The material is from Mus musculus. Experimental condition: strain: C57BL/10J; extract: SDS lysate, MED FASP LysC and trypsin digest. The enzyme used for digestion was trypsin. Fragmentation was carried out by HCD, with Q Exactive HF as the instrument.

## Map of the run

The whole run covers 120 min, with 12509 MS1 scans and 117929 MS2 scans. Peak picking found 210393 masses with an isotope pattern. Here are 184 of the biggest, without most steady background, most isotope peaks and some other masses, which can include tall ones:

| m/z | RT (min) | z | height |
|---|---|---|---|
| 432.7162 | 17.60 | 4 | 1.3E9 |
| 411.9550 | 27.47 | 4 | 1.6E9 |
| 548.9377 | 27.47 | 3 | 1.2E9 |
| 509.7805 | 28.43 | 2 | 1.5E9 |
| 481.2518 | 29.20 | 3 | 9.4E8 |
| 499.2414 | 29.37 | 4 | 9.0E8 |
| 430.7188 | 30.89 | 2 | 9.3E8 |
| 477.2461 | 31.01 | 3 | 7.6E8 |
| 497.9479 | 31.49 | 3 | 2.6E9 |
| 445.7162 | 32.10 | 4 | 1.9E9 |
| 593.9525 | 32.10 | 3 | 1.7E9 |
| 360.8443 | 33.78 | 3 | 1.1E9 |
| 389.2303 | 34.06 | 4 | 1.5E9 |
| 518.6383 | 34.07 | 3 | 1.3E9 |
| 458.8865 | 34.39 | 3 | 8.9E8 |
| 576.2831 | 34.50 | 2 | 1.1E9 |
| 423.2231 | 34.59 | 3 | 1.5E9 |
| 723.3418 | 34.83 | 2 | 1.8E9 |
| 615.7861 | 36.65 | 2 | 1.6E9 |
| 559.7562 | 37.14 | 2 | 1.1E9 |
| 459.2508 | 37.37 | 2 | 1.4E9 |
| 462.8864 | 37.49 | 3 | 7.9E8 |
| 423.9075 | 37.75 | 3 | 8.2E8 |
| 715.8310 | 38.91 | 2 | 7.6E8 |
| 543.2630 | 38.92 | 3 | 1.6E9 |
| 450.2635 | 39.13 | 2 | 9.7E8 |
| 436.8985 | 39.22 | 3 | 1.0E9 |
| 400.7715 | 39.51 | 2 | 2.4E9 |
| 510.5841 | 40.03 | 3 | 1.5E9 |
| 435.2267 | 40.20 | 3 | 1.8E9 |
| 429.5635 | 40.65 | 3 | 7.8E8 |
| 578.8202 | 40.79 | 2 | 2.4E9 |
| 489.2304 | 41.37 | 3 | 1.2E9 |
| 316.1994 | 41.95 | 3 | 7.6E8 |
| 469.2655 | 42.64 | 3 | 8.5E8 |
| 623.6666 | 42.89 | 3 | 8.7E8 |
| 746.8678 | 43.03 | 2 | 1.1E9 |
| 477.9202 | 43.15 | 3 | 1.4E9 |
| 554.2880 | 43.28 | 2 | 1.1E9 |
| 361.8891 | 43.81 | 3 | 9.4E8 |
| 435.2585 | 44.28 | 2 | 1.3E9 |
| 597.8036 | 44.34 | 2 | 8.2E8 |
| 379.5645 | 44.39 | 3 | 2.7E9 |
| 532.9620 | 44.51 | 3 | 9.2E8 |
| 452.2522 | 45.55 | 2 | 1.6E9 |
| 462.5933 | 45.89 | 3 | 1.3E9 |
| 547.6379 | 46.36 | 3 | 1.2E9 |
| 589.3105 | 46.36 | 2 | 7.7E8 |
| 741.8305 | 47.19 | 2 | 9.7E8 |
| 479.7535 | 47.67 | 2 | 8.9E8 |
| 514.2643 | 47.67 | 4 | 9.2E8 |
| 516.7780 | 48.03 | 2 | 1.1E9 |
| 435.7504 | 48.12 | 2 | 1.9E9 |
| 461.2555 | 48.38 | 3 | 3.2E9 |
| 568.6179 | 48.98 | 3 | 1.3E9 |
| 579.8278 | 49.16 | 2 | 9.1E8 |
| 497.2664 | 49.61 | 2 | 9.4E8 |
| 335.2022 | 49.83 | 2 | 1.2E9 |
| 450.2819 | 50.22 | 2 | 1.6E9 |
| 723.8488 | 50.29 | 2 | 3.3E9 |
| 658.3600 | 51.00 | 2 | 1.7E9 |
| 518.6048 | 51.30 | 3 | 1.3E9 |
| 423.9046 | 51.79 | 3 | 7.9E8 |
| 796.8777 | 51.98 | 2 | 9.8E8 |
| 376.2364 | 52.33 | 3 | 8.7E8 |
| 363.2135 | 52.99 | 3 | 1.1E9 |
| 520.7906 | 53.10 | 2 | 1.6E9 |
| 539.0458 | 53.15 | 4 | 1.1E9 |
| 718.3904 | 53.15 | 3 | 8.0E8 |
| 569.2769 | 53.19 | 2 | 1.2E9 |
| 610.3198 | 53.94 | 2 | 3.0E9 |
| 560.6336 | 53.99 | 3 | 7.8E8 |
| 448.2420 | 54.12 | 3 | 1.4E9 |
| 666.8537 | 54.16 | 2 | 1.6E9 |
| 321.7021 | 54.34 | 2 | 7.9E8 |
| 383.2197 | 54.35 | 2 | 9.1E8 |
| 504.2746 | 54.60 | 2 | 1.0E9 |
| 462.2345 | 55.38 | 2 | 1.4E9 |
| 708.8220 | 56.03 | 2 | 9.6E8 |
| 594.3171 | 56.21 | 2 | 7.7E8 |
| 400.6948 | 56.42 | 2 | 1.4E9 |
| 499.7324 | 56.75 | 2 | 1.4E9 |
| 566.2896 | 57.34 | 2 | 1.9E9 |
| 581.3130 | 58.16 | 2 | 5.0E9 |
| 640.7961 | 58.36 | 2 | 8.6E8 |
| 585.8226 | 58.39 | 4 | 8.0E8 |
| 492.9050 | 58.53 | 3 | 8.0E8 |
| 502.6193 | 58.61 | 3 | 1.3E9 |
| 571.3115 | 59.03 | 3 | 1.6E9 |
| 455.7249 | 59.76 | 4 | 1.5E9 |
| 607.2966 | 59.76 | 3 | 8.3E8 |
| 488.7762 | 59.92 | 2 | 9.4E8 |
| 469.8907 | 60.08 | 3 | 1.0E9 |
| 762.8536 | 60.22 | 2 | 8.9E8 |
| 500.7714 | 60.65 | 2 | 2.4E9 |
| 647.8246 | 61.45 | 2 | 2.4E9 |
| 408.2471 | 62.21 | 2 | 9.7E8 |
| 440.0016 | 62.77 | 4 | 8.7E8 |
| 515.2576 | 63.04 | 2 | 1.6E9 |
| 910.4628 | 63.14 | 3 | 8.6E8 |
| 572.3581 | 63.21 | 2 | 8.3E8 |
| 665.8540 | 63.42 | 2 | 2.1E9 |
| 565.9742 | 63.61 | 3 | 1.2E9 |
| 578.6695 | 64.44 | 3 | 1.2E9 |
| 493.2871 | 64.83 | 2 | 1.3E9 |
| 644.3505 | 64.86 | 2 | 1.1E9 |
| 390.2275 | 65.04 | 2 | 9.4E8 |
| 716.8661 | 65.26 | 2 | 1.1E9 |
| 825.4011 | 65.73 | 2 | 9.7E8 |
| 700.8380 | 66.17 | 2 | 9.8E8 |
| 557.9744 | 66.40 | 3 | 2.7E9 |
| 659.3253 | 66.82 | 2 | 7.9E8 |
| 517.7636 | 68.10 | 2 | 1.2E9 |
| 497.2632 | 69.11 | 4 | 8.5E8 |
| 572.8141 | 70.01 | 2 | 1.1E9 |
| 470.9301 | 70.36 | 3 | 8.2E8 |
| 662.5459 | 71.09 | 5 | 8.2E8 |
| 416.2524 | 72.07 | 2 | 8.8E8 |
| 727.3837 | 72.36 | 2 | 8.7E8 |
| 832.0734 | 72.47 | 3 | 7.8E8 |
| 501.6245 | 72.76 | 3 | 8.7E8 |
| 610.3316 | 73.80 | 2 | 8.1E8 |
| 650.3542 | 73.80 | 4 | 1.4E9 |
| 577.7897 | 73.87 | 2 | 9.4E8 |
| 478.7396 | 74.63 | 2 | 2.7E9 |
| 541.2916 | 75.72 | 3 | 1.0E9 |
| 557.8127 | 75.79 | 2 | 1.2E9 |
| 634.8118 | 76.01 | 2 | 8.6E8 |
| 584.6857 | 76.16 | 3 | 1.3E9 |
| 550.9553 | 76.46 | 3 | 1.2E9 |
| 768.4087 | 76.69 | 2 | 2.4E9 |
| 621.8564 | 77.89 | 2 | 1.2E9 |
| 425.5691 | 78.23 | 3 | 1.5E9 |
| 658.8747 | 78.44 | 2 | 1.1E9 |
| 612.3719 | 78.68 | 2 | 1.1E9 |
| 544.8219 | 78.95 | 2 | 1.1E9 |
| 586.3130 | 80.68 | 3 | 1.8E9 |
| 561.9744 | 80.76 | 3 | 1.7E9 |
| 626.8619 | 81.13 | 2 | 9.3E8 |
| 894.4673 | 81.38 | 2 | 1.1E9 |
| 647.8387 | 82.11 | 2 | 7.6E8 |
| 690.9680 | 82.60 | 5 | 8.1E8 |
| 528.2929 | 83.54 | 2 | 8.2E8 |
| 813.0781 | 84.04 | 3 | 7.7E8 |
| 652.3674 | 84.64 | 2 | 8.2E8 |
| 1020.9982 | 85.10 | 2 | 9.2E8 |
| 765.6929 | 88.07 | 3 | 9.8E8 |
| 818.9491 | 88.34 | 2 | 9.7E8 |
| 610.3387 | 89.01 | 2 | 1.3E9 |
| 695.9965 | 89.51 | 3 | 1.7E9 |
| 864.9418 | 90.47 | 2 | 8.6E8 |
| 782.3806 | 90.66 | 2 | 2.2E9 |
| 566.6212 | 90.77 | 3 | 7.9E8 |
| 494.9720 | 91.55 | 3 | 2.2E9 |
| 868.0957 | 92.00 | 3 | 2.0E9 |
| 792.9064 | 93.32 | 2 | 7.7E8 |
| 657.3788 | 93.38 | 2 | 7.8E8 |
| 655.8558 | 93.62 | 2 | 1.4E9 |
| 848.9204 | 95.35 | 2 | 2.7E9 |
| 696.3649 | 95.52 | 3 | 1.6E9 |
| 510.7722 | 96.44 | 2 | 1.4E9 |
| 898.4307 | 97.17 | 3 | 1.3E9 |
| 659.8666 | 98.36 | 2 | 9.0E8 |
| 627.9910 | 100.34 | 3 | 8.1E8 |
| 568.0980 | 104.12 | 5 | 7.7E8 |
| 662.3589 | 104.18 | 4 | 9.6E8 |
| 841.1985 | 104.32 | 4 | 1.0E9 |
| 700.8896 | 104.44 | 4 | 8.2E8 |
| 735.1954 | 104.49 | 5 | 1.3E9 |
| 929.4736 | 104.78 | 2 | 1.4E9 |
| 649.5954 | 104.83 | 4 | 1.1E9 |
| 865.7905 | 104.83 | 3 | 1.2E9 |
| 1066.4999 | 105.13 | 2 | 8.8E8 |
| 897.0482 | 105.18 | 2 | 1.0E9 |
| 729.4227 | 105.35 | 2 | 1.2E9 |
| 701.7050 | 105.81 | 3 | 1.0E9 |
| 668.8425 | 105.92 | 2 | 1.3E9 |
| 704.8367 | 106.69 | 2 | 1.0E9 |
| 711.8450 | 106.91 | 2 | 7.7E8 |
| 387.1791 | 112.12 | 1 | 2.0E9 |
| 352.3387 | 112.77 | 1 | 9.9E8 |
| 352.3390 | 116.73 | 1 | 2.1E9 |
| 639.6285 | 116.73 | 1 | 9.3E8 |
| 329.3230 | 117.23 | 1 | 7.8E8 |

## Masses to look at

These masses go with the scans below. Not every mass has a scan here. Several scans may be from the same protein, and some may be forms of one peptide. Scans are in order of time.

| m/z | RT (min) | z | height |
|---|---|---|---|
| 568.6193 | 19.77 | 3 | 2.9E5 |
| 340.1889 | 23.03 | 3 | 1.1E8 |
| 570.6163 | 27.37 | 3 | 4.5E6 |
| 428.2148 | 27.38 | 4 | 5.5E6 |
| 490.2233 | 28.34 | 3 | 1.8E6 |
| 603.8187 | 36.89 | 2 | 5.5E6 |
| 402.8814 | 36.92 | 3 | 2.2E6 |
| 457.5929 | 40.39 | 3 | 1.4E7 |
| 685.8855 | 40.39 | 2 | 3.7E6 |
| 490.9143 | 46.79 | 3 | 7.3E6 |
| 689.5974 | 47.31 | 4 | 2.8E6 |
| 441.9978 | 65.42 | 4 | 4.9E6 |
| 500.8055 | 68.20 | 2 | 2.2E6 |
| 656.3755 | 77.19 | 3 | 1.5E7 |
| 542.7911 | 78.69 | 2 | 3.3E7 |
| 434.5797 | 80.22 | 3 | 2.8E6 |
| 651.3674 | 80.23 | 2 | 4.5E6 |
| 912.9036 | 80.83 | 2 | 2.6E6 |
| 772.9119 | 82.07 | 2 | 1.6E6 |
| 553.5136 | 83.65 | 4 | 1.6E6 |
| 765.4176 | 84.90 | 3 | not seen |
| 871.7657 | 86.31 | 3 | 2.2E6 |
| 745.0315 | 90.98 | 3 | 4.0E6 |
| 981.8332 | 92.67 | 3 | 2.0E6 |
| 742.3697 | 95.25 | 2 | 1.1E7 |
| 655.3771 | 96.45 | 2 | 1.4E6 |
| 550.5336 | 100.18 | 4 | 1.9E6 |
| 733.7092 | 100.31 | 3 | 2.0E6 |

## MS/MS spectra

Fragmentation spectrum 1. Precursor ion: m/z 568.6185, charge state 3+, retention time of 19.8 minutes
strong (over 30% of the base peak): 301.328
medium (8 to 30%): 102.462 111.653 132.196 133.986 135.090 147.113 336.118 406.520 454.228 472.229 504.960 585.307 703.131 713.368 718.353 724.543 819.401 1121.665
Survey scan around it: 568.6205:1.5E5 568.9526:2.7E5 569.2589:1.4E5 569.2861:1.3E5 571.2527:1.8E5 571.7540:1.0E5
Match: RNNSLQTATENTQAR, 0.90
Annotated peaks:
m/z 472.229: b4
m/z 585.307: b5
m/z 713.368: b6
m/z 718.353: y6
m/z 819.401: y7

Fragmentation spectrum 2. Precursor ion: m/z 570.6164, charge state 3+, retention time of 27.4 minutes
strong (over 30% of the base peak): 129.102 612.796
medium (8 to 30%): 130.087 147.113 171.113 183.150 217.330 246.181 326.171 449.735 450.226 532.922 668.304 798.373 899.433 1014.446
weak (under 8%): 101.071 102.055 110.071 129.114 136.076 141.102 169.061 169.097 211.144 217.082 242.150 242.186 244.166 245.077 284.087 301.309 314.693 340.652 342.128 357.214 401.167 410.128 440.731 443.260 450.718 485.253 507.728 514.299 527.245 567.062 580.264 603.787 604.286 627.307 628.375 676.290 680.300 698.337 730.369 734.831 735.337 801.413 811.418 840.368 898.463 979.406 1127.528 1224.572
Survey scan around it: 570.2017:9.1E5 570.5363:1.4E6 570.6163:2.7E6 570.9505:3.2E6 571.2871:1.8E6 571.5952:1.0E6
Match: IKDEPIDTGNHDEVK, 0.99
Annotated peaks:
m/z 102.055: Imm-E
m/z 110.071: Imm-H
m/z 129.102: y1-H2O
m/z 130.087: y1-NH3
m/z 147.113: y1
m/z 242.186: b2
m/z 246.181: y2
m/z 326.171: internal PID
m/z 342.128: internal DEP
m/z 357.214: b3
m/z 485.253: b9++
m/z 507.728: y9++
m/z 532.922: y14+++
m/z 603.787: y11-H2O++
m/z 604.286: y11-NH3++
m/z 612.796: y11++
m/z 627.307: y5
m/z 668.304: b12++
m/z 734.831: y13++
m/z 735.337: y13++ M+1
m/z 798.373: y7
m/z 811.418: b7
m/z 899.433: y8
m/z 1014.446: y9
m/z 1127.528: y10
m/z 1224.572: y11

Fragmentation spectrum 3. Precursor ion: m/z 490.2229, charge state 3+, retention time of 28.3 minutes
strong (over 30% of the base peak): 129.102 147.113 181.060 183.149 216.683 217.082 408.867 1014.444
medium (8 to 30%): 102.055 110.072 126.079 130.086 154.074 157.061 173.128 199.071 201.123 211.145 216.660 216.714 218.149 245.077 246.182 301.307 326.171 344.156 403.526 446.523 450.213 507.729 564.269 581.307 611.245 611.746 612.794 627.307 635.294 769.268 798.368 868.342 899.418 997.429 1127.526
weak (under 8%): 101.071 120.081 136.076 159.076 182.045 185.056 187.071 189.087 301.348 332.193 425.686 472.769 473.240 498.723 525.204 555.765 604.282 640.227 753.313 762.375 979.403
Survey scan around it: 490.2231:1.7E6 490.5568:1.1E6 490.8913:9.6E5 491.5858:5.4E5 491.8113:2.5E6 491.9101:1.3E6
Compared with scan 2, this peptide measures about 241.18 Da lighter. The peaks in common include that scan's y2, y5, y7, y8, y9, y9++, y10 and y11++.
Match: DEPIDTGNHDEVK, 0.99
Annotated peaks:
m/z 102.055: Imm-E
m/z 110.072: Imm-H
m/z 129.102: y1-H2O
m/z 130.086: y1-NH3
m/z 147.113: y1
m/z 217.082: a2
m/z 245.077: b2
m/z 246.182: y2
m/z 326.171: internal PID
m/z 408.867: y11+++
m/z 450.213: y8++
m/z 498.723: y9-H2O++
m/z 507.729: y9++
m/z 564.269: y10++
m/z 604.282: y11-NH3++
m/z 612.794: y11++
m/z 627.307: y5
m/z 798.368: y7
m/z 899.418: y8
m/z 979.403: b9
m/z 997.429: y9-NH3
m/z 1014.444: y9
m/z 1127.526: y10

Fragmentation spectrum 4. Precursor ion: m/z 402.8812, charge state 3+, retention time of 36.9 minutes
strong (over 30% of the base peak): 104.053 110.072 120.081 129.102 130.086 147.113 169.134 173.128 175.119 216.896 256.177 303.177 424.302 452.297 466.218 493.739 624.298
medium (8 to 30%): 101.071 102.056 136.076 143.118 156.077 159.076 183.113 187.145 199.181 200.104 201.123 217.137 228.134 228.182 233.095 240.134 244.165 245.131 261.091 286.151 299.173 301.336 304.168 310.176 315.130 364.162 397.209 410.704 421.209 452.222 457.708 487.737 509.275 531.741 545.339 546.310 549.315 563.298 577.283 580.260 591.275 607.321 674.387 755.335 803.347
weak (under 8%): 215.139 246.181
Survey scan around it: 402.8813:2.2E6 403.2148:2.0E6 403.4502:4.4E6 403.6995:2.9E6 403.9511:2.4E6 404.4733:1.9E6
Match: RVPVMDAQYK, 0.99
Annotated peaks:
m/z 101.071: Imm-Q
m/z 104.053: Imm-M
m/z 120.081: b2-NH3++
m/z 129.102: y1-H2O
m/z 130.086: y1-NH3
m/z 136.076: Imm-Y
m/z 147.113: y1
m/z 228.182: a2
m/z 256.177: b2
m/z 310.176: y2
m/z 315.130: internal DAQ
m/z 397.209: precursor-NH3+++
m/z 421.209: y3-NH3
m/z 424.302: a4
m/z 452.297: b4
m/z 509.275: y4
m/z 624.298: y5
m/z 755.335: y6

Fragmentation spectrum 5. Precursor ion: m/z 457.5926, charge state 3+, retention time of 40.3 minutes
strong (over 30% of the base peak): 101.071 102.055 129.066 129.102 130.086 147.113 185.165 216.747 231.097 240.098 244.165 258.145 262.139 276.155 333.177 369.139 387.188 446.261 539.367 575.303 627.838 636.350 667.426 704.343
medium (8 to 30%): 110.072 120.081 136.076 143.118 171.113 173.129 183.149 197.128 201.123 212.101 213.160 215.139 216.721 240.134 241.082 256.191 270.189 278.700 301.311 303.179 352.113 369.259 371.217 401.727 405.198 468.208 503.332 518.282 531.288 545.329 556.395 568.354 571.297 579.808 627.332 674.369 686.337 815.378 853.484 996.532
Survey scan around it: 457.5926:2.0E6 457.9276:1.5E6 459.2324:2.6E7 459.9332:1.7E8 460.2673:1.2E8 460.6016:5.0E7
Match: VLRVAQEGLEEK, 0.99
Annotated peaks:
m/z 101.071: Imm-Q
m/z 102.055: Imm-E
m/z 129.102: y1-H2O
m/z 130.086: y1-NH3
m/z 143.118: internal VA-CO
m/z 147.113: y1
m/z 171.113: internal VA
m/z 185.165: a2
m/z 213.160: b2
m/z 258.145: y2-H2O
m/z 270.189: b5++
m/z 276.155: y2
m/z 369.259: b3
m/z 387.188: y3-H2O
m/z 405.198: y3
m/z 518.282: y4
m/z 539.367: b5
m/z 571.297: y10-NH3++
m/z 575.303: y5
m/z 579.808: y10++
m/z 627.838: y11-NH3++
m/z 636.350: y11++
m/z 667.426: b6
m/z 686.337: y6-H2O
m/z 704.343: y6
m/z 815.378: y7-NH3
m/z 853.484: b8

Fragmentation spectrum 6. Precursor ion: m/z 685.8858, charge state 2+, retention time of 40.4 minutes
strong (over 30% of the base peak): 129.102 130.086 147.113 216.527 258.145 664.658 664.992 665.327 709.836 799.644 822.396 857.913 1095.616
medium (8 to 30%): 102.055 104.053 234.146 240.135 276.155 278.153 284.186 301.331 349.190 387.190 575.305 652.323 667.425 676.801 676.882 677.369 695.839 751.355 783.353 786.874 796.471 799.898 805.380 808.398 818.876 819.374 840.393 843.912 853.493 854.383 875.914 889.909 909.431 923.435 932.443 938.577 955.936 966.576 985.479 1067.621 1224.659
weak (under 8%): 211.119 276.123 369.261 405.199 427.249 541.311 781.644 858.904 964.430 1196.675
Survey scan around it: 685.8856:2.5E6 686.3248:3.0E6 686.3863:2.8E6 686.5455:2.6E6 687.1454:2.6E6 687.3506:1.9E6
The same neutral mass as scan 5, in a different charge state and at about the same time. Recurring here: scan 5's b3, b6, b8, y1, y2, y3 and y5.
Match: VLRVAQEGLEEK, 0.99
Annotated peaks:
m/z 102.055: Imm-E
m/z 129.102: y1-H2O
m/z 130.086: y1-NH3
m/z 147.113: y1
m/z 258.145: y2-H2O
m/z 276.155: y2
m/z 369.261: b3
m/z 387.190: y3-H2O
m/z 405.199: y3
m/z 427.249: b8++
m/z 575.305: y5
m/z 667.425: b6
m/z 676.882: precursor-H2O++
m/z 677.369: precursor-NH3++
m/z 796.471: b7
m/z 853.493: b8
m/z 938.577: a9
m/z 966.576: b9
m/z 985.479: y9-NH3
m/z 1067.621: a10
m/z 1095.616: b10
m/z 1224.659: b11

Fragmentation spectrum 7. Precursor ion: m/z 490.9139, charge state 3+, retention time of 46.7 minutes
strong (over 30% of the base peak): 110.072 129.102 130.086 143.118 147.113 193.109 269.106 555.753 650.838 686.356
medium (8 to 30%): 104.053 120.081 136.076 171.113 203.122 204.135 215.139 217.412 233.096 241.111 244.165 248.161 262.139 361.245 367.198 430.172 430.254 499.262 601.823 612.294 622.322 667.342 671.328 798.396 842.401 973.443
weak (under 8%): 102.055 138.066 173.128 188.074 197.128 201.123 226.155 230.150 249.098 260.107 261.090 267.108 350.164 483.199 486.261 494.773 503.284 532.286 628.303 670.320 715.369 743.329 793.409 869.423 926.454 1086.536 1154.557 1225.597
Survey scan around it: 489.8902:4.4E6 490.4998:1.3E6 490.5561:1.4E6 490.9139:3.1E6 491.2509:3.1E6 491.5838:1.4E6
Match: HMVDEIRNDITK, 0.90
Annotated peaks:
m/z 102.055: Imm-E
m/z 104.053: Imm-M
m/z 110.072: Imm-H
m/z 129.102: y1-H2O
m/z 130.086: y1-NH3
m/z 147.113: y1
m/z 197.128: internal IT-H2O
m/z 215.139: internal IT
m/z 230.150: y2-H2O
m/z 241.111: a2
m/z 248.161: y2
m/z 269.106: b2
m/z 350.164: b3-H2O
m/z 361.245: y3
m/z 430.254: y7++
m/z 483.199: b4
m/z 486.261: y8-NH3++
m/z 494.773: y8++
m/z 499.262: internal IRND
m/z 555.753: b9++
m/z 601.823: y10++
m/z 612.294: b10++
m/z 667.342: y11++
m/z 1086.536: y9-NH3

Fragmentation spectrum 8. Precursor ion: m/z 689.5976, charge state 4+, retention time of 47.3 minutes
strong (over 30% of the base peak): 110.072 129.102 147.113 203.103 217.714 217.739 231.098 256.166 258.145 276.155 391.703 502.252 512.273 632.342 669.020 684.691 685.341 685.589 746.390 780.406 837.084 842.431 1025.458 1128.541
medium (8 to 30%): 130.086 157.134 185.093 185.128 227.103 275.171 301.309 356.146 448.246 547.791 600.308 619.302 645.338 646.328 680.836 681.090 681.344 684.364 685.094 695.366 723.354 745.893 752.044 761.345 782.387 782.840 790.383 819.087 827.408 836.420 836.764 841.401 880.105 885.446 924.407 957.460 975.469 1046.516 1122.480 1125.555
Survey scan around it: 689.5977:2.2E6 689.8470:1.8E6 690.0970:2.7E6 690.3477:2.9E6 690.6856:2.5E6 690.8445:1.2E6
Match: TEADGRVVEGNHTVYRISAPTPEEK, 0.90
Annotated peaks:
m/z 110.072: Imm-H
m/z 129.102: y1-H2O
m/z 130.086: y1-NH3
m/z 147.113: y1
m/z 203.103: y3++
m/z 227.103: internal PE
m/z 231.098: b2
m/z 258.145: y2-H2O
m/z 276.155: y2
m/z 356.146: internal PEE
m/z 502.252: y4
m/z 600.308: y16+++
m/z 685.094: precursor-H2O++++
m/z 685.341: precursor-NH3++++
m/z 685.589: precursor-NH3++++ M+1
m/z 695.366: y12++
m/z 745.893: y13++
m/z 752.044: b21+++
m/z 780.406: y21+++
m/z 827.408: b23+++
m/z 841.401: y8-NH3
m/z 842.431: y23+++
m/z 885.446: y24+++
m/z 957.460: b9
m/z 1128.541: b11

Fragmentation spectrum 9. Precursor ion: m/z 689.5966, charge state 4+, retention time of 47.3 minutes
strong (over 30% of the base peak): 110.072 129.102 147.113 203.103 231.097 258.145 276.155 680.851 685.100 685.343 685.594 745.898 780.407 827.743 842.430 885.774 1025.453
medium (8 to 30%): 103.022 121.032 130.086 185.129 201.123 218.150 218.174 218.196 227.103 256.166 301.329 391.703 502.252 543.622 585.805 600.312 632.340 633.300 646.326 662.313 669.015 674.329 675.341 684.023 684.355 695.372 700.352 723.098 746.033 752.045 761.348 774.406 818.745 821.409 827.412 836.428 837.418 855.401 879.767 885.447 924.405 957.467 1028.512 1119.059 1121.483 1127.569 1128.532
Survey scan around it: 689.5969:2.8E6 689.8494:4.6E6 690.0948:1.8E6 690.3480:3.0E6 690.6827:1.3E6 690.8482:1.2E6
The same precursor as scan 8 and at about the same time. Shared peaks include scan 8's y3++, y4, y12++, y13++, y16+++, y21+++, y23+++ and y24+++.
Match: TEADGRVVEGNHTVYRISAPTPEEK, 0.99
Annotated peaks:
m/z 110.072: Imm-H
m/z 129.102: y1-H2O
m/z 130.086: y1-NH3
m/z 147.113: y1
m/z 201.123: internal TV
m/z 203.103: y3++
m/z 227.103: internal PE
m/z 231.097: b2
m/z 258.145: y2-H2O
m/z 276.155: y2
m/z 502.252: y4
m/z 600.312: y16+++
m/z 633.300: b12++
m/z 685.100: precursor-H2O++++
m/z 685.343: precursor-NH3++++
m/z 685.594: precursor-NH3++++ M+1
m/z 695.372: y12++
m/z 700.352: y6
m/z 745.898: y13++
m/z 752.045: b21+++
m/z 780.407: y21+++
m/z 818.745: y22+++
m/z 827.412: b23+++
m/z 827.743: b23+++ M+1
m/z 842.430: y23+++
m/z 885.447: y24+++
m/z 885.774: y24+++ M+1
m/z 957.467: b9
m/z 1028.512: b19++
m/z 1119.059: b21-NH3++
m/z 1127.569: b21++
m/z 1128.532: b11

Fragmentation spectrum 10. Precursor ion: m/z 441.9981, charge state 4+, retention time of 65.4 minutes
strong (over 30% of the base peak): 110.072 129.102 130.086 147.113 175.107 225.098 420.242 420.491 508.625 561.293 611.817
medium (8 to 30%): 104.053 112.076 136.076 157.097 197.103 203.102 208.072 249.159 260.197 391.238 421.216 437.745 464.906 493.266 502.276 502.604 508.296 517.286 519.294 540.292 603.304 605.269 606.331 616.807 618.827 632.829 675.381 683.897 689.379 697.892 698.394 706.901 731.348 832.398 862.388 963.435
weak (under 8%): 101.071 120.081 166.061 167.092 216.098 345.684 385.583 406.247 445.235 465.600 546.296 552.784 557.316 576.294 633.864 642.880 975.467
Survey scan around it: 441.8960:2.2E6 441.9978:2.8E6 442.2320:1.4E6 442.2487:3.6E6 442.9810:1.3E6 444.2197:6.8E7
Match: SHQEELDRLRQLLK, 0.99
Annotated peaks:
m/z 101.071: Imm-Q
m/z 110.072: Imm-H
m/z 129.102: y1-H2O
m/z 130.086: y1-NH3
m/z 147.113: y1
m/z 197.103: a2
m/z 225.098: b2
m/z 260.197: y2
m/z 385.583: y9+++
m/z 420.242: y13++++
m/z 420.491: y13++++ M+1
m/z 437.745: precursor-NH3++++
m/z 464.906: b11+++
m/z 502.604: b12+++
m/z 540.292: b13+++
m/z 632.829: b10++
m/z 698.394: y11-NH3++
Likely also present: TTMRDLSQMLK/3 at m/z 441.90, with b2 203.102, y3 391.238, y4 519.294, b5 605.269, y5 606.331

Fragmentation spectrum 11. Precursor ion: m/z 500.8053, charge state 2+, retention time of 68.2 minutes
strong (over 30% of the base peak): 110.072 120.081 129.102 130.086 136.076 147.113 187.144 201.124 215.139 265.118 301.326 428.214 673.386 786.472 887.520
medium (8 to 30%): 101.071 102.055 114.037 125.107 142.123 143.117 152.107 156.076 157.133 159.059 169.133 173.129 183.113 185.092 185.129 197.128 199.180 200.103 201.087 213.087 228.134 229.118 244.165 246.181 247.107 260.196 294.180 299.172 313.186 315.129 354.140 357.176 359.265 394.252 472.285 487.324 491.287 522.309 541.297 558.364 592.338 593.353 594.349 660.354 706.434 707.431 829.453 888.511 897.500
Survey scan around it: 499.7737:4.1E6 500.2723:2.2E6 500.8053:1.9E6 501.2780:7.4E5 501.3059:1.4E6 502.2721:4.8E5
Match: LTLDQALVK, 0.98
Annotated peaks:
m/z 101.071: Imm-Q
m/z 129.102: y1-H2O
m/z 130.086: y1-NH3
m/z 147.113: y1
m/z 187.144: a2
m/z 197.128: b2-H2O
m/z 215.139: b2
m/z 246.181: y2
m/z 313.186: internal QAL
m/z 315.129: internal DQA
m/z 357.176: internal LDQ
m/z 359.265: y3
m/z 428.214: internal LDQA
m/z 558.364: y5
m/z 673.386: y6
m/z 786.472: y7
m/z 887.520: y8

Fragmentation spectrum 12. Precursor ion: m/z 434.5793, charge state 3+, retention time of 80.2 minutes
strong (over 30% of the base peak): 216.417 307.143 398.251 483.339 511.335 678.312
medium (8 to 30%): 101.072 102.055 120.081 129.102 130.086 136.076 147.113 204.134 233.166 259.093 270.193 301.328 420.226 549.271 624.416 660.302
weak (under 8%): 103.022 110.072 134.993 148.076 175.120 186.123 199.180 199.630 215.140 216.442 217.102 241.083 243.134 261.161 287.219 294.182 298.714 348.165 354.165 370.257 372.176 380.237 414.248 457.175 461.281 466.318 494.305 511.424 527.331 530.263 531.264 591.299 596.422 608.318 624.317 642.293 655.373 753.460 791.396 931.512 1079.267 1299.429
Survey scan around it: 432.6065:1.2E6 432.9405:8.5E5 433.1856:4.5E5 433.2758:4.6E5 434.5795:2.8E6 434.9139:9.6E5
Match: RLQLIEELCGK, 0.99
Annotated peaks:
m/z 101.072: Imm-Q
m/z 102.055: Imm-E
m/z 129.102: y1-H2O
m/z 130.086: y1-NH3
m/z 147.113: y1
m/z 186.123: y2-H2O
m/z 199.630: b3++
m/z 204.134: y2
m/z 215.140: internal IE-CO
m/z 217.102: internal LC
m/z 241.083: internal EE-H2O
m/z 243.134: internal IE
m/z 259.093: internal EE
m/z 270.193: b2
m/z 307.143: y3
m/z 354.165: internal IEE-H2O
m/z 370.257: a3
m/z 372.176: internal IEE
m/z 380.237: b3-H2O
m/z 398.251: b3
m/z 420.226: y4
m/z 483.339: a4
m/z 494.305: b4-NH3
m/z 511.335: b4
m/z 531.264: y5-H2O
m/z 549.271: y5
m/z 596.422: a5
m/z 624.416: b5
m/z 660.302: y6-H2O
m/z 678.312: y6
m/z 753.460: b6
m/z 791.396: y7

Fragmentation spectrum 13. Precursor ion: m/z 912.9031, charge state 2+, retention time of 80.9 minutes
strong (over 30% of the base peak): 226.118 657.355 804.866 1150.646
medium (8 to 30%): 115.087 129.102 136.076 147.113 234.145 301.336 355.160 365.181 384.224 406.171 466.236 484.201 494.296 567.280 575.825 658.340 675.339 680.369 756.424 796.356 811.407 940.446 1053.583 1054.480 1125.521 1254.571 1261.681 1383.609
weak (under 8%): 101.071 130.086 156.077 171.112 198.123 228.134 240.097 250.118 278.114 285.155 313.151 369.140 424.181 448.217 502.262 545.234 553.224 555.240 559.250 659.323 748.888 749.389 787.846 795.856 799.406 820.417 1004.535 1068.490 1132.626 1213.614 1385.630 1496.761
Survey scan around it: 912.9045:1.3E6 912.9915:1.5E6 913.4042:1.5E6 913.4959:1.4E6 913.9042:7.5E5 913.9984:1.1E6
Match: ESPQEEANEMLTTMSK, 0.99
Annotated peaks:
m/z 101.071: Imm-Q
m/z 129.102: y1-H2O
m/z 130.086: y1-NH3
m/z 147.113: y1
m/z 234.145: y2
m/z 313.151: internal SPQ
m/z 355.160: internal PQE
m/z 365.181: y3
m/z 424.181: b4-H2O
m/z 448.217: y4-H2O
m/z 466.236: y4
m/z 484.201: internal PQEE
m/z 553.224: b5-H2O
m/z 555.240: internal PQEEA
m/z 567.280: y5
m/z 680.369: y6
m/z 795.856: y14-H2O++
m/z 796.356: y14-NH3++
m/z 804.866: y14++
m/z 811.407: y7
m/z 940.446: y8
m/z 1054.480: y9
m/z 1125.521: y10
m/z 1254.571: y11
m/z 1383.609: y12

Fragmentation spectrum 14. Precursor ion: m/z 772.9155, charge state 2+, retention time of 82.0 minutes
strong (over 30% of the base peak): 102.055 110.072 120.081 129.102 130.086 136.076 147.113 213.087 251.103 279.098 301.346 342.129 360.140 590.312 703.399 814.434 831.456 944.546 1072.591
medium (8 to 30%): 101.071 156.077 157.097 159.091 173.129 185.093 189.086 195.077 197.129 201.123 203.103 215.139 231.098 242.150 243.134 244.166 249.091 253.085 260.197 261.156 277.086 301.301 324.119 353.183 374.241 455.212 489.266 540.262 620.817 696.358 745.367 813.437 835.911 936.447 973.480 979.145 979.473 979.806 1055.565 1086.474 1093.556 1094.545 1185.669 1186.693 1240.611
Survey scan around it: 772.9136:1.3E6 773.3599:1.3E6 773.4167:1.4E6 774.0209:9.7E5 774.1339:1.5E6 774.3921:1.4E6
Match: ETELQLQLTDNLK, 0.99
Annotated peaks:
m/z 101.071: Imm-Q
m/z 102.055: a1
m/z 129.102: y1-H2O
m/z 130.086: y1-NH3
m/z 147.113: y1
m/z 197.129: internal LT-H2O
m/z 203.103: a2
m/z 213.087: b2-H2O
m/z 215.139: internal LT
m/z 231.098: b2
m/z 242.150: internal LQ
m/z 243.134: internal EL
m/z 260.197: y2
m/z 342.129: b3-H2O
m/z 360.140: b3
m/z 374.241: y3
m/z 455.212: b4-H2O
m/z 489.266: y4
m/z 590.312: y5
m/z 696.358: b6-H2O
m/z 703.399: y6
m/z 813.437: y7-H2O
m/z 814.434: y7-NH3
m/z 831.456: y7
m/z 944.546: y8
m/z 1055.565: y9-NH3
m/z 1072.591: y9

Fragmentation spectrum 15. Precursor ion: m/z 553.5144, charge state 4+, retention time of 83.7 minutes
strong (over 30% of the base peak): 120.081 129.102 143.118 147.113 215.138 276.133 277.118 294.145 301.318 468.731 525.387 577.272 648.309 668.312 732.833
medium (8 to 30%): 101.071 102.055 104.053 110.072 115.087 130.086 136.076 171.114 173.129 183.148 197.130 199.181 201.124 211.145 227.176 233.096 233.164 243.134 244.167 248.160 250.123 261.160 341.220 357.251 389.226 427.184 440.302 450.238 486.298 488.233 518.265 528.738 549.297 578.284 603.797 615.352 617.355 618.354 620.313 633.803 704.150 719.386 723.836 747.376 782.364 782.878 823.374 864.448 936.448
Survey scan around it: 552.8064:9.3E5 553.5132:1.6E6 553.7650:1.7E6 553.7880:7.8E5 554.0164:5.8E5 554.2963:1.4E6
Match: DRFSAAVEECRAELEQETK, 0.90
Annotated peaks:
m/z 101.071: Imm-Q
m/z 102.055: Imm-E
m/z 120.081: Imm-F
m/z 129.102: y1-H2O
m/z 130.086: y1-NH3
m/z 147.113: y1
m/z 248.160: y2
m/z 577.272: b5
m/z 603.797: y10++
m/z 620.313: a6
m/z 648.309: b6
m/z 668.312: b12++
m/z 719.386: a7
m/z 732.833: b13++
m/z 747.376: b7
m/z 782.364: y13++

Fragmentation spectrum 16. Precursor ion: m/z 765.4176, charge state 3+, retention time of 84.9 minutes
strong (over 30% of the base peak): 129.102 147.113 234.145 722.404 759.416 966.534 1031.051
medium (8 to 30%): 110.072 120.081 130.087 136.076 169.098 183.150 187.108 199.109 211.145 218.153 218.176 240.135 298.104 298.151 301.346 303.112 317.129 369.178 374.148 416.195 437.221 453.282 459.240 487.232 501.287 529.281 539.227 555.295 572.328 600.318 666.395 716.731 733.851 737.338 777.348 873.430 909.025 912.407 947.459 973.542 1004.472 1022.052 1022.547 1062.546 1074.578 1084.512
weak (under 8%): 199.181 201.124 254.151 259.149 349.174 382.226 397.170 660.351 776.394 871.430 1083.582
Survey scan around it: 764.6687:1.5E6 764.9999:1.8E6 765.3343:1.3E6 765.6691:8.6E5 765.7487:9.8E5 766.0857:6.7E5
Match: EPRGIIPLENLSIREVEDSK, 0.90
Annotated peaks:
m/z 129.102: y1-H2O
m/z 130.087: y1-NH3
m/z 147.113: y1
m/z 199.109: a2
m/z 234.145: y2
m/z 349.174: y3
m/z 382.226: b7++
m/z 666.395: b6
m/z 722.404: y19+++
m/z 759.416: precursor-H2O+++
m/z 909.025: b16++
m/z 973.542: b17++
m/z 1022.052: b18-H2O++
m/z 1022.547: b18-NH3++
m/z 1031.051: b18++
m/z 1062.546: y9
m/z 1074.578: b19++

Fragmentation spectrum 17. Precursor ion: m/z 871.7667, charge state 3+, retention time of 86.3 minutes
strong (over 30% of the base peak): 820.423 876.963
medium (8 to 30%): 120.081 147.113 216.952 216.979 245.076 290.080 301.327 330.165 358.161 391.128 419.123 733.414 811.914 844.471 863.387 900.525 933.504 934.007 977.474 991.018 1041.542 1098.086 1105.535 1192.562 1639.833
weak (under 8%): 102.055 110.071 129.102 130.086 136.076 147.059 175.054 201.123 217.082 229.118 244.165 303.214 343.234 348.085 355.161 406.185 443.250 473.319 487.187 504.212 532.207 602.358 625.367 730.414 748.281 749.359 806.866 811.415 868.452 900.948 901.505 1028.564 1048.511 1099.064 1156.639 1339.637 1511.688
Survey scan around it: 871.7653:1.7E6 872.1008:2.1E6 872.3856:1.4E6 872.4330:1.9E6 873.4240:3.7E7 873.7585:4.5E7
Match: ACDELTDILPEQEQQGLQEAVRK, 0.99
Annotated peaks:
m/z 102.055: Imm-E
m/z 129.102: y1-H2O
m/z 130.086: y1-NH3
m/z 147.059: a2
m/z 147.113: y1
m/z 175.054: b2
m/z 201.123: internal DI-CO
m/z 217.082: internal TD
m/z 229.118: internal DI
m/z 245.076: internal DE
m/z 290.080: b3
m/z 303.214: y2
m/z 330.165: internal LTD
m/z 348.085: internal CDE
m/z 355.161: internal PEQ
m/z 358.161: internal DEL
m/z 391.128: a4
m/z 419.123: b4
m/z 443.250: internal LTDI
m/z 473.319: y4
m/z 504.212: a5
m/z 532.207: b5
m/z 602.358: y5
m/z 730.414: y6
m/z 748.281: b7
m/z 811.415: y14-H2O++
m/z 811.914: y14-NH3++
m/z 820.423: y14++
m/z 868.452: y15-NH3++
m/z 876.963: y15++
m/z 900.525: y8
m/z 933.504: y16++
m/z 934.007: y16++ M+1
m/z 991.018: y17++
m/z 1041.542: y18++
m/z 1098.086: y19++
m/z 1156.639: y10
m/z 1639.833: y14

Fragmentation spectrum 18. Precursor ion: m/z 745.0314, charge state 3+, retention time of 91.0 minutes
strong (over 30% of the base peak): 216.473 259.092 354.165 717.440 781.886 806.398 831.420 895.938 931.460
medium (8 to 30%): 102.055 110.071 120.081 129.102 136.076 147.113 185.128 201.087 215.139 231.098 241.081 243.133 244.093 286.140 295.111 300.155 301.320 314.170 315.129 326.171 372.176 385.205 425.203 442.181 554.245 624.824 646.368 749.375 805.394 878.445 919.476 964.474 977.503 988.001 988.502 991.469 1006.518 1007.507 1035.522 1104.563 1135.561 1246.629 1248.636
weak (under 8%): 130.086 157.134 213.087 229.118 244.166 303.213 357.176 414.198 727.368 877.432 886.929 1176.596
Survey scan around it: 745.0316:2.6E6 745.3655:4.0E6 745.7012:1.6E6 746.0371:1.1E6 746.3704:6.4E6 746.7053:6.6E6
Match: EEIAEVANEIESLGSTEERK, 0.99
Annotated peaks:
m/z 102.055: a1
m/z 129.102: y1-H2O
m/z 130.086: y1-NH3
m/z 147.113: y1
m/z 157.134: internal IA-CO
m/z 185.128: internal IA
m/z 201.087: internal AE
m/z 215.139: internal EI-CO
m/z 229.118: internal EV
m/z 231.098: a2
m/z 241.081: b2-H2O
m/z 243.133: internal EI
m/z 244.093: internal NE
m/z 259.092: b2
m/z 300.155: internal AEV
m/z 303.213: y2
m/z 314.170: internal EIA
m/z 315.129: internal ANE
m/z 354.165: b3-H2O
m/z 357.176: internal NEI
m/z 372.176: b3
m/z 414.198: internal EVAN
m/z 425.203: b4-H2O
m/z 554.245: b5-H2O
m/z 624.824: y11++
m/z 749.375: y6
m/z 781.886: y14++
m/z 806.398: y7
m/z 831.420: y15++
m/z 886.929: y16-H2O++
m/z 895.938: y16++
m/z 919.476: y8
m/z 931.460: y17++
m/z 988.001: y18++
m/z 988.502: y9-H2O
m/z 1006.518: y9
m/z 1135.561: y10
m/z 1248.636: y11

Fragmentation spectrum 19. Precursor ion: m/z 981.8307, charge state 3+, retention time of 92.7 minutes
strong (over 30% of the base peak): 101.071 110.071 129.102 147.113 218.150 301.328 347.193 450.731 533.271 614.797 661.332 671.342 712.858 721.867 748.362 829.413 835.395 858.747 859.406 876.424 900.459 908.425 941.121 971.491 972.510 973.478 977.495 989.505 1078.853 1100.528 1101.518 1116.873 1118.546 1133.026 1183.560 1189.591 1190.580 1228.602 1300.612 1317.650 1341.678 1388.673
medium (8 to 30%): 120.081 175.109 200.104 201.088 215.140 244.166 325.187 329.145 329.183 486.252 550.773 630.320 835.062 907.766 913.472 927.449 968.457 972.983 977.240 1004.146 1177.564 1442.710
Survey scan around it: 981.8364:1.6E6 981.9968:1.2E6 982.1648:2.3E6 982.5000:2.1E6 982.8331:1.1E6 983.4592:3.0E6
Match: ARVSTDQAAAEQLTLAQAELQSQWEAK, 0.99
Annotated peaks:
m/z 101.071: Imm-Q
m/z 129.102: y1-H2O
m/z 147.113: y1
m/z 200.104: internal QA
m/z 201.088: internal AE
m/z 215.140: internal LT
m/z 218.150: y2
m/z 329.145: internal AEQ
m/z 329.183: y3-H2O
m/z 347.193: y3
m/z 450.731: b9++
m/z 486.252: b10++
m/z 533.271: y4
m/z 550.773: b11++
m/z 614.797: b12++
m/z 630.320: b6
m/z 661.332: y5
m/z 671.342: b13++
m/z 712.858: b14-H2O++
m/z 721.867: b14++
m/z 748.362: y6
m/z 829.413: b8
m/z 859.406: y7-NH3
m/z 876.424: y7
m/z 900.459: b9
m/z 913.472: b18++
m/z 971.491: b10
m/z 989.505: y8
m/z 1100.528: b11
m/z 1101.518: y9-NH3
m/z 1118.546: y9
m/z 1189.591: y10
m/z 1228.602: b12
m/z 1300.612: y11-NH3
m/z 1317.650: y11
m/z 1341.678: b13
m/z 1388.673: y12
m/z 1442.710: b14

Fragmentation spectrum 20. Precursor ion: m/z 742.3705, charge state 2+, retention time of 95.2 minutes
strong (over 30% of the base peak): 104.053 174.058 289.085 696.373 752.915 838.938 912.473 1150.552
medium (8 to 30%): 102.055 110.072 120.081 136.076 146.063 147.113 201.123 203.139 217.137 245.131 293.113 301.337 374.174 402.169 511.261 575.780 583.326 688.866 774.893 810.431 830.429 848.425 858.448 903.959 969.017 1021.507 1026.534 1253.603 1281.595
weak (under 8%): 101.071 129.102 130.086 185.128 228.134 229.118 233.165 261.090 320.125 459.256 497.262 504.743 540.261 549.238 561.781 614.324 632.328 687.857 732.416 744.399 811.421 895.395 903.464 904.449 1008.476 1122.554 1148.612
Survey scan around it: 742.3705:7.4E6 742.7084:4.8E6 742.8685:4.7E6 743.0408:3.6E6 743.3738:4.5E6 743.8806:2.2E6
Match: AAISRDPFYEMLA, 0.60
Annotated peaks:
m/z 102.055: Imm-E
m/z 104.053: Imm-M
m/z 120.081: Imm-F
m/z 136.076: Imm-Y
m/z 185.128: y2-H2O
m/z 203.139: y2
m/z 374.174: internal EML
m/z 511.261: b9++
m/z 575.780: b10++
m/z 614.324: b6
m/z 858.448: b8
m/z 1021.507: b9
m/z 1122.554: a10
m/z 1150.552: b10
m/z 1253.603: a11
m/z 1281.595: b11

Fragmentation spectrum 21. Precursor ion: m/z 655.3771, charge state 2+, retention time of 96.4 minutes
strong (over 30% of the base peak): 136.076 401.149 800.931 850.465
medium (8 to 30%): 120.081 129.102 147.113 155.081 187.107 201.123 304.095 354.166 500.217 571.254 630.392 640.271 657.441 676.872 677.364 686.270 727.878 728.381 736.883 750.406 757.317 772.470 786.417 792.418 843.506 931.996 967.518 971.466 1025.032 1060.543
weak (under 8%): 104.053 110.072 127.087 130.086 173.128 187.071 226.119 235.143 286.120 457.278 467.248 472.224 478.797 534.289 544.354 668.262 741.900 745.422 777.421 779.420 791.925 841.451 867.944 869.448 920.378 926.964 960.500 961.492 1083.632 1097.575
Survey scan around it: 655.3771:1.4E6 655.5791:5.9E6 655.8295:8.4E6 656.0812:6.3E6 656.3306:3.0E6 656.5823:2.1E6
Match: [Gln->pyro-Glu]-QELLADIQRLK, 0.90
Annotated peaks:
m/z 129.102: y1-H2O
m/z 130.086: y1-NH3
m/z 147.113: y1
m/z 354.166: b3
m/z 467.248: b4
m/z 478.797: y8++
m/z 544.354: y4
m/z 657.441: y5
m/z 772.470: y6
m/z 843.506: y7

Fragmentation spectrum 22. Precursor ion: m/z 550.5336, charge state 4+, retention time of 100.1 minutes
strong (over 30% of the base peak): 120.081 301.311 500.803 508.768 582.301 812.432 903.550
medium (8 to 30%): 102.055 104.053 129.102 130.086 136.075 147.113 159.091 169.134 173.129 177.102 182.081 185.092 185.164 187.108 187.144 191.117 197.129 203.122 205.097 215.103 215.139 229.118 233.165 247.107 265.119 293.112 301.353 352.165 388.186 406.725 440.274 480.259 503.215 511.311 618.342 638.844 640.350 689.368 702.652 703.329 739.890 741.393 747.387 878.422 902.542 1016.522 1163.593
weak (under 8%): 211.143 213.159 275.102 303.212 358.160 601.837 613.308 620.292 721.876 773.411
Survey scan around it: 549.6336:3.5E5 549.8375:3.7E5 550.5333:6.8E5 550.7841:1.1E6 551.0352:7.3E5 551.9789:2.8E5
Match: EYIDVTTTLFGFATEAHRK, 0.99
Annotated peaks:
m/z 102.055: a1
m/z 120.081: Imm-F
m/z 129.102: y1-H2O
m/z 130.086: y1-NH3
m/z 136.075: Imm-Y
m/z 147.113: y1
m/z 177.102: internal FG-CO
m/z 187.108: internal DV-CO
m/z 187.144: internal TL-CO
m/z 197.129: internal TL-H2O
m/z 205.097: internal FG
m/z 215.103: internal DV
m/z 215.139: internal TL
m/z 229.118: internal ID
m/z 265.119: a2
m/z 275.102: b2-H2O
m/z 293.112: b2
m/z 303.212: y2
m/z 352.165: internal FGF
m/z 388.186: b3-H2O
m/z 406.725: y7++
m/z 440.274: y3
m/z 480.259: y8++
m/z 503.215: b4-H2O
m/z 508.768: y9++
m/z 511.311: y4
m/z 582.301: y10++
m/z 620.292: b5
m/z 638.844: y11++
m/z 640.350: y5
m/z 689.368: y12++
m/z 703.329: b6-H2O
m/z 739.890: y13++
m/z 741.393: y6
m/z 812.432: y7
m/z 1016.522: y9
m/z 1163.593: y10

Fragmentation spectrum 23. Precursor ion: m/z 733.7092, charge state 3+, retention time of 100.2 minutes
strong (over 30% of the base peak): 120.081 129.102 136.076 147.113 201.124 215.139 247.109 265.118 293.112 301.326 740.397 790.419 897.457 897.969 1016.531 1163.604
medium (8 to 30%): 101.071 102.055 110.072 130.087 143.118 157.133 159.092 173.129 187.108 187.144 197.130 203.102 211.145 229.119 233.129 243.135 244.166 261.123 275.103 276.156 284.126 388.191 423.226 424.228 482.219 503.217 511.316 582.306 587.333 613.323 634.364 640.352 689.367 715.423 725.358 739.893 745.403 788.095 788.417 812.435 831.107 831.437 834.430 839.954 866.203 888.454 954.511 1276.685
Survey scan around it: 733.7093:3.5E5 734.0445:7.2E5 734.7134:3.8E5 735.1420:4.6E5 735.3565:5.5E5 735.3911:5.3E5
The same neutral mass as scan 22, in a different charge state and at about the same time. Shared peaks include scan 22's y4, y5, y7, y9, y10, y10++, y12++ and y13++.
Match: EYIDVTTTLFGFATEAHRK, 0.99
Annotated peaks:
m/z 102.055: a1
m/z 110.072: Imm-H
m/z 120.081: Imm-F
m/z 129.102: y1-H2O
m/z 130.087: y1-NH3
m/z 136.076: Imm-Y
m/z 147.113: y1
m/z 173.129: internal VT-CO
m/z 187.144: internal TL-CO
m/z 197.130: internal TL-H2O
m/z 201.124: internal VT
m/z 203.102: internal TT
m/z 215.139: internal TL
m/z 229.119: internal ID
m/z 265.118: a2
m/z 275.103: b2-H2O
m/z 293.112: b2
m/z 388.191: b3-H2O
m/z 503.217: b4-H2O
m/z 511.316: y4
m/z 582.306: y10++
m/z 640.352: y5
m/z 689.367: y12++
m/z 739.893: y13++
m/z 740.397: y13++ M+1
m/z 790.419: y14++
m/z 812.435: y7
m/z 831.437: y15-NH3++
m/z 839.954: y15++
m/z 888.454: y16-H2O++
m/z 897.457: y16++
m/z 1016.531: y9
m/z 1163.604: y10
m/z 1276.685: y11

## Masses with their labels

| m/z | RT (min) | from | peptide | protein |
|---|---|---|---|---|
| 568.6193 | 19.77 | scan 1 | RNNSLQTATENTQAR | Fkbp15 |
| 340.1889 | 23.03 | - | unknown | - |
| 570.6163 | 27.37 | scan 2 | IKDEPIDTGNHDEVK | Syne1 |
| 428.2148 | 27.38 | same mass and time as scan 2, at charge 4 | IKDEPIDTGNHDEVK | Syne1 |
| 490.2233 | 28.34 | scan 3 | DEPIDTGNHDEVK | Syne1 |
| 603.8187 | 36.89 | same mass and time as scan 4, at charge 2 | RVPVMDAQYK | Syne1 |
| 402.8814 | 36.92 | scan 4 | RVPVMDAQYK | Syne1 |
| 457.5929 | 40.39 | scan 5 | VLRVAQEGLEEK | Syne1 |
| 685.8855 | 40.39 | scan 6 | VLRVAQEGLEEK | Syne1 |
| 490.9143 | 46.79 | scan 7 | HMVDEIRNDITK | Syne1 |
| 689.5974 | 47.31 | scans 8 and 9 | TEADGRVVEGNHTVYRISAPTPEEK | Cyth1 |
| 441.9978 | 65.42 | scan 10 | SHQEELDRLRQLLK | Fkbp15 |
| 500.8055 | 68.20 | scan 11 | LTLDQALVK | Syne1 |
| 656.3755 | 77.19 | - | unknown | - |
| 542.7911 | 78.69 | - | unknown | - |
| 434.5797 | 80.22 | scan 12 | RLQLIEELCGK | Syne1 |
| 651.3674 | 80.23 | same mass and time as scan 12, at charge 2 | RLQLIEELCGK | Syne1 |
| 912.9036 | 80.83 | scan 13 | ESPQEEANEMLTTMSK | Syne1 |
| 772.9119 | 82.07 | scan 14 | ETELQLQLTDNLK | Fkbp15 |
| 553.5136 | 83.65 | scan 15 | DRFSAAVEECRAELEQETK | Syne1 |
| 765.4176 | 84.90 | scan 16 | EPRGIIPLENLSIREVEDSK | Cyth1 |
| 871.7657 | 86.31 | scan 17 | ACDELTDILPEQEQQGLQEAVRK | Syne1 |
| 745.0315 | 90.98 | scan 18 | EEIAEVANEIESLGSTEERK | Cyth1 |
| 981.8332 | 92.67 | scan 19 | ARVSTDQAAAEQLTLAQAELQSQWEAK | Fkbp15 |
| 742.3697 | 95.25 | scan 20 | AAISRDPFYEMLA (uncertain) | Cyth1, if the peptide is right |
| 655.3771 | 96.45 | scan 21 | [Gln->pyro-Glu]-QELLADIQRLK | Cyth1 |
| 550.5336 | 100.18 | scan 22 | EYIDVTTTLFGFATEAHRK | Syne1 |
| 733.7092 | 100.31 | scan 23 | EYIDVTTTLFGFATEAHRK | Syne1 |

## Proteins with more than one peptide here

- Scans 1, 10, 14 and 19: 4 peptides of FK506-binding protein 15 (Fkbp15, Q6P9Q6). These scans cover residues 614-628, 664-676, 765-778 and 780-806 of its 1216 residues.
- Scans 2, 3, 4, 5, 6, 7, 11, 12, 13, 15, 17, 22 and 23: 11 peptides of Nesprin-1 (Syne1, Q6ZWR6). These scans cover residues 378-386, 712-730, 755-764, 776-791, 942-953, 981-1003, 1029-1047, 1077-1087 and 1150-1176 of its 8799 residues.
- Scans 8, 9, 16, 18 and 21: 4 peptides of Cytohesin-1 (Cyth1, Q9QX11). These scans cover residues 28-58, 300-319 and 341-365 of its 398 residues. Scan 20 may belong here too.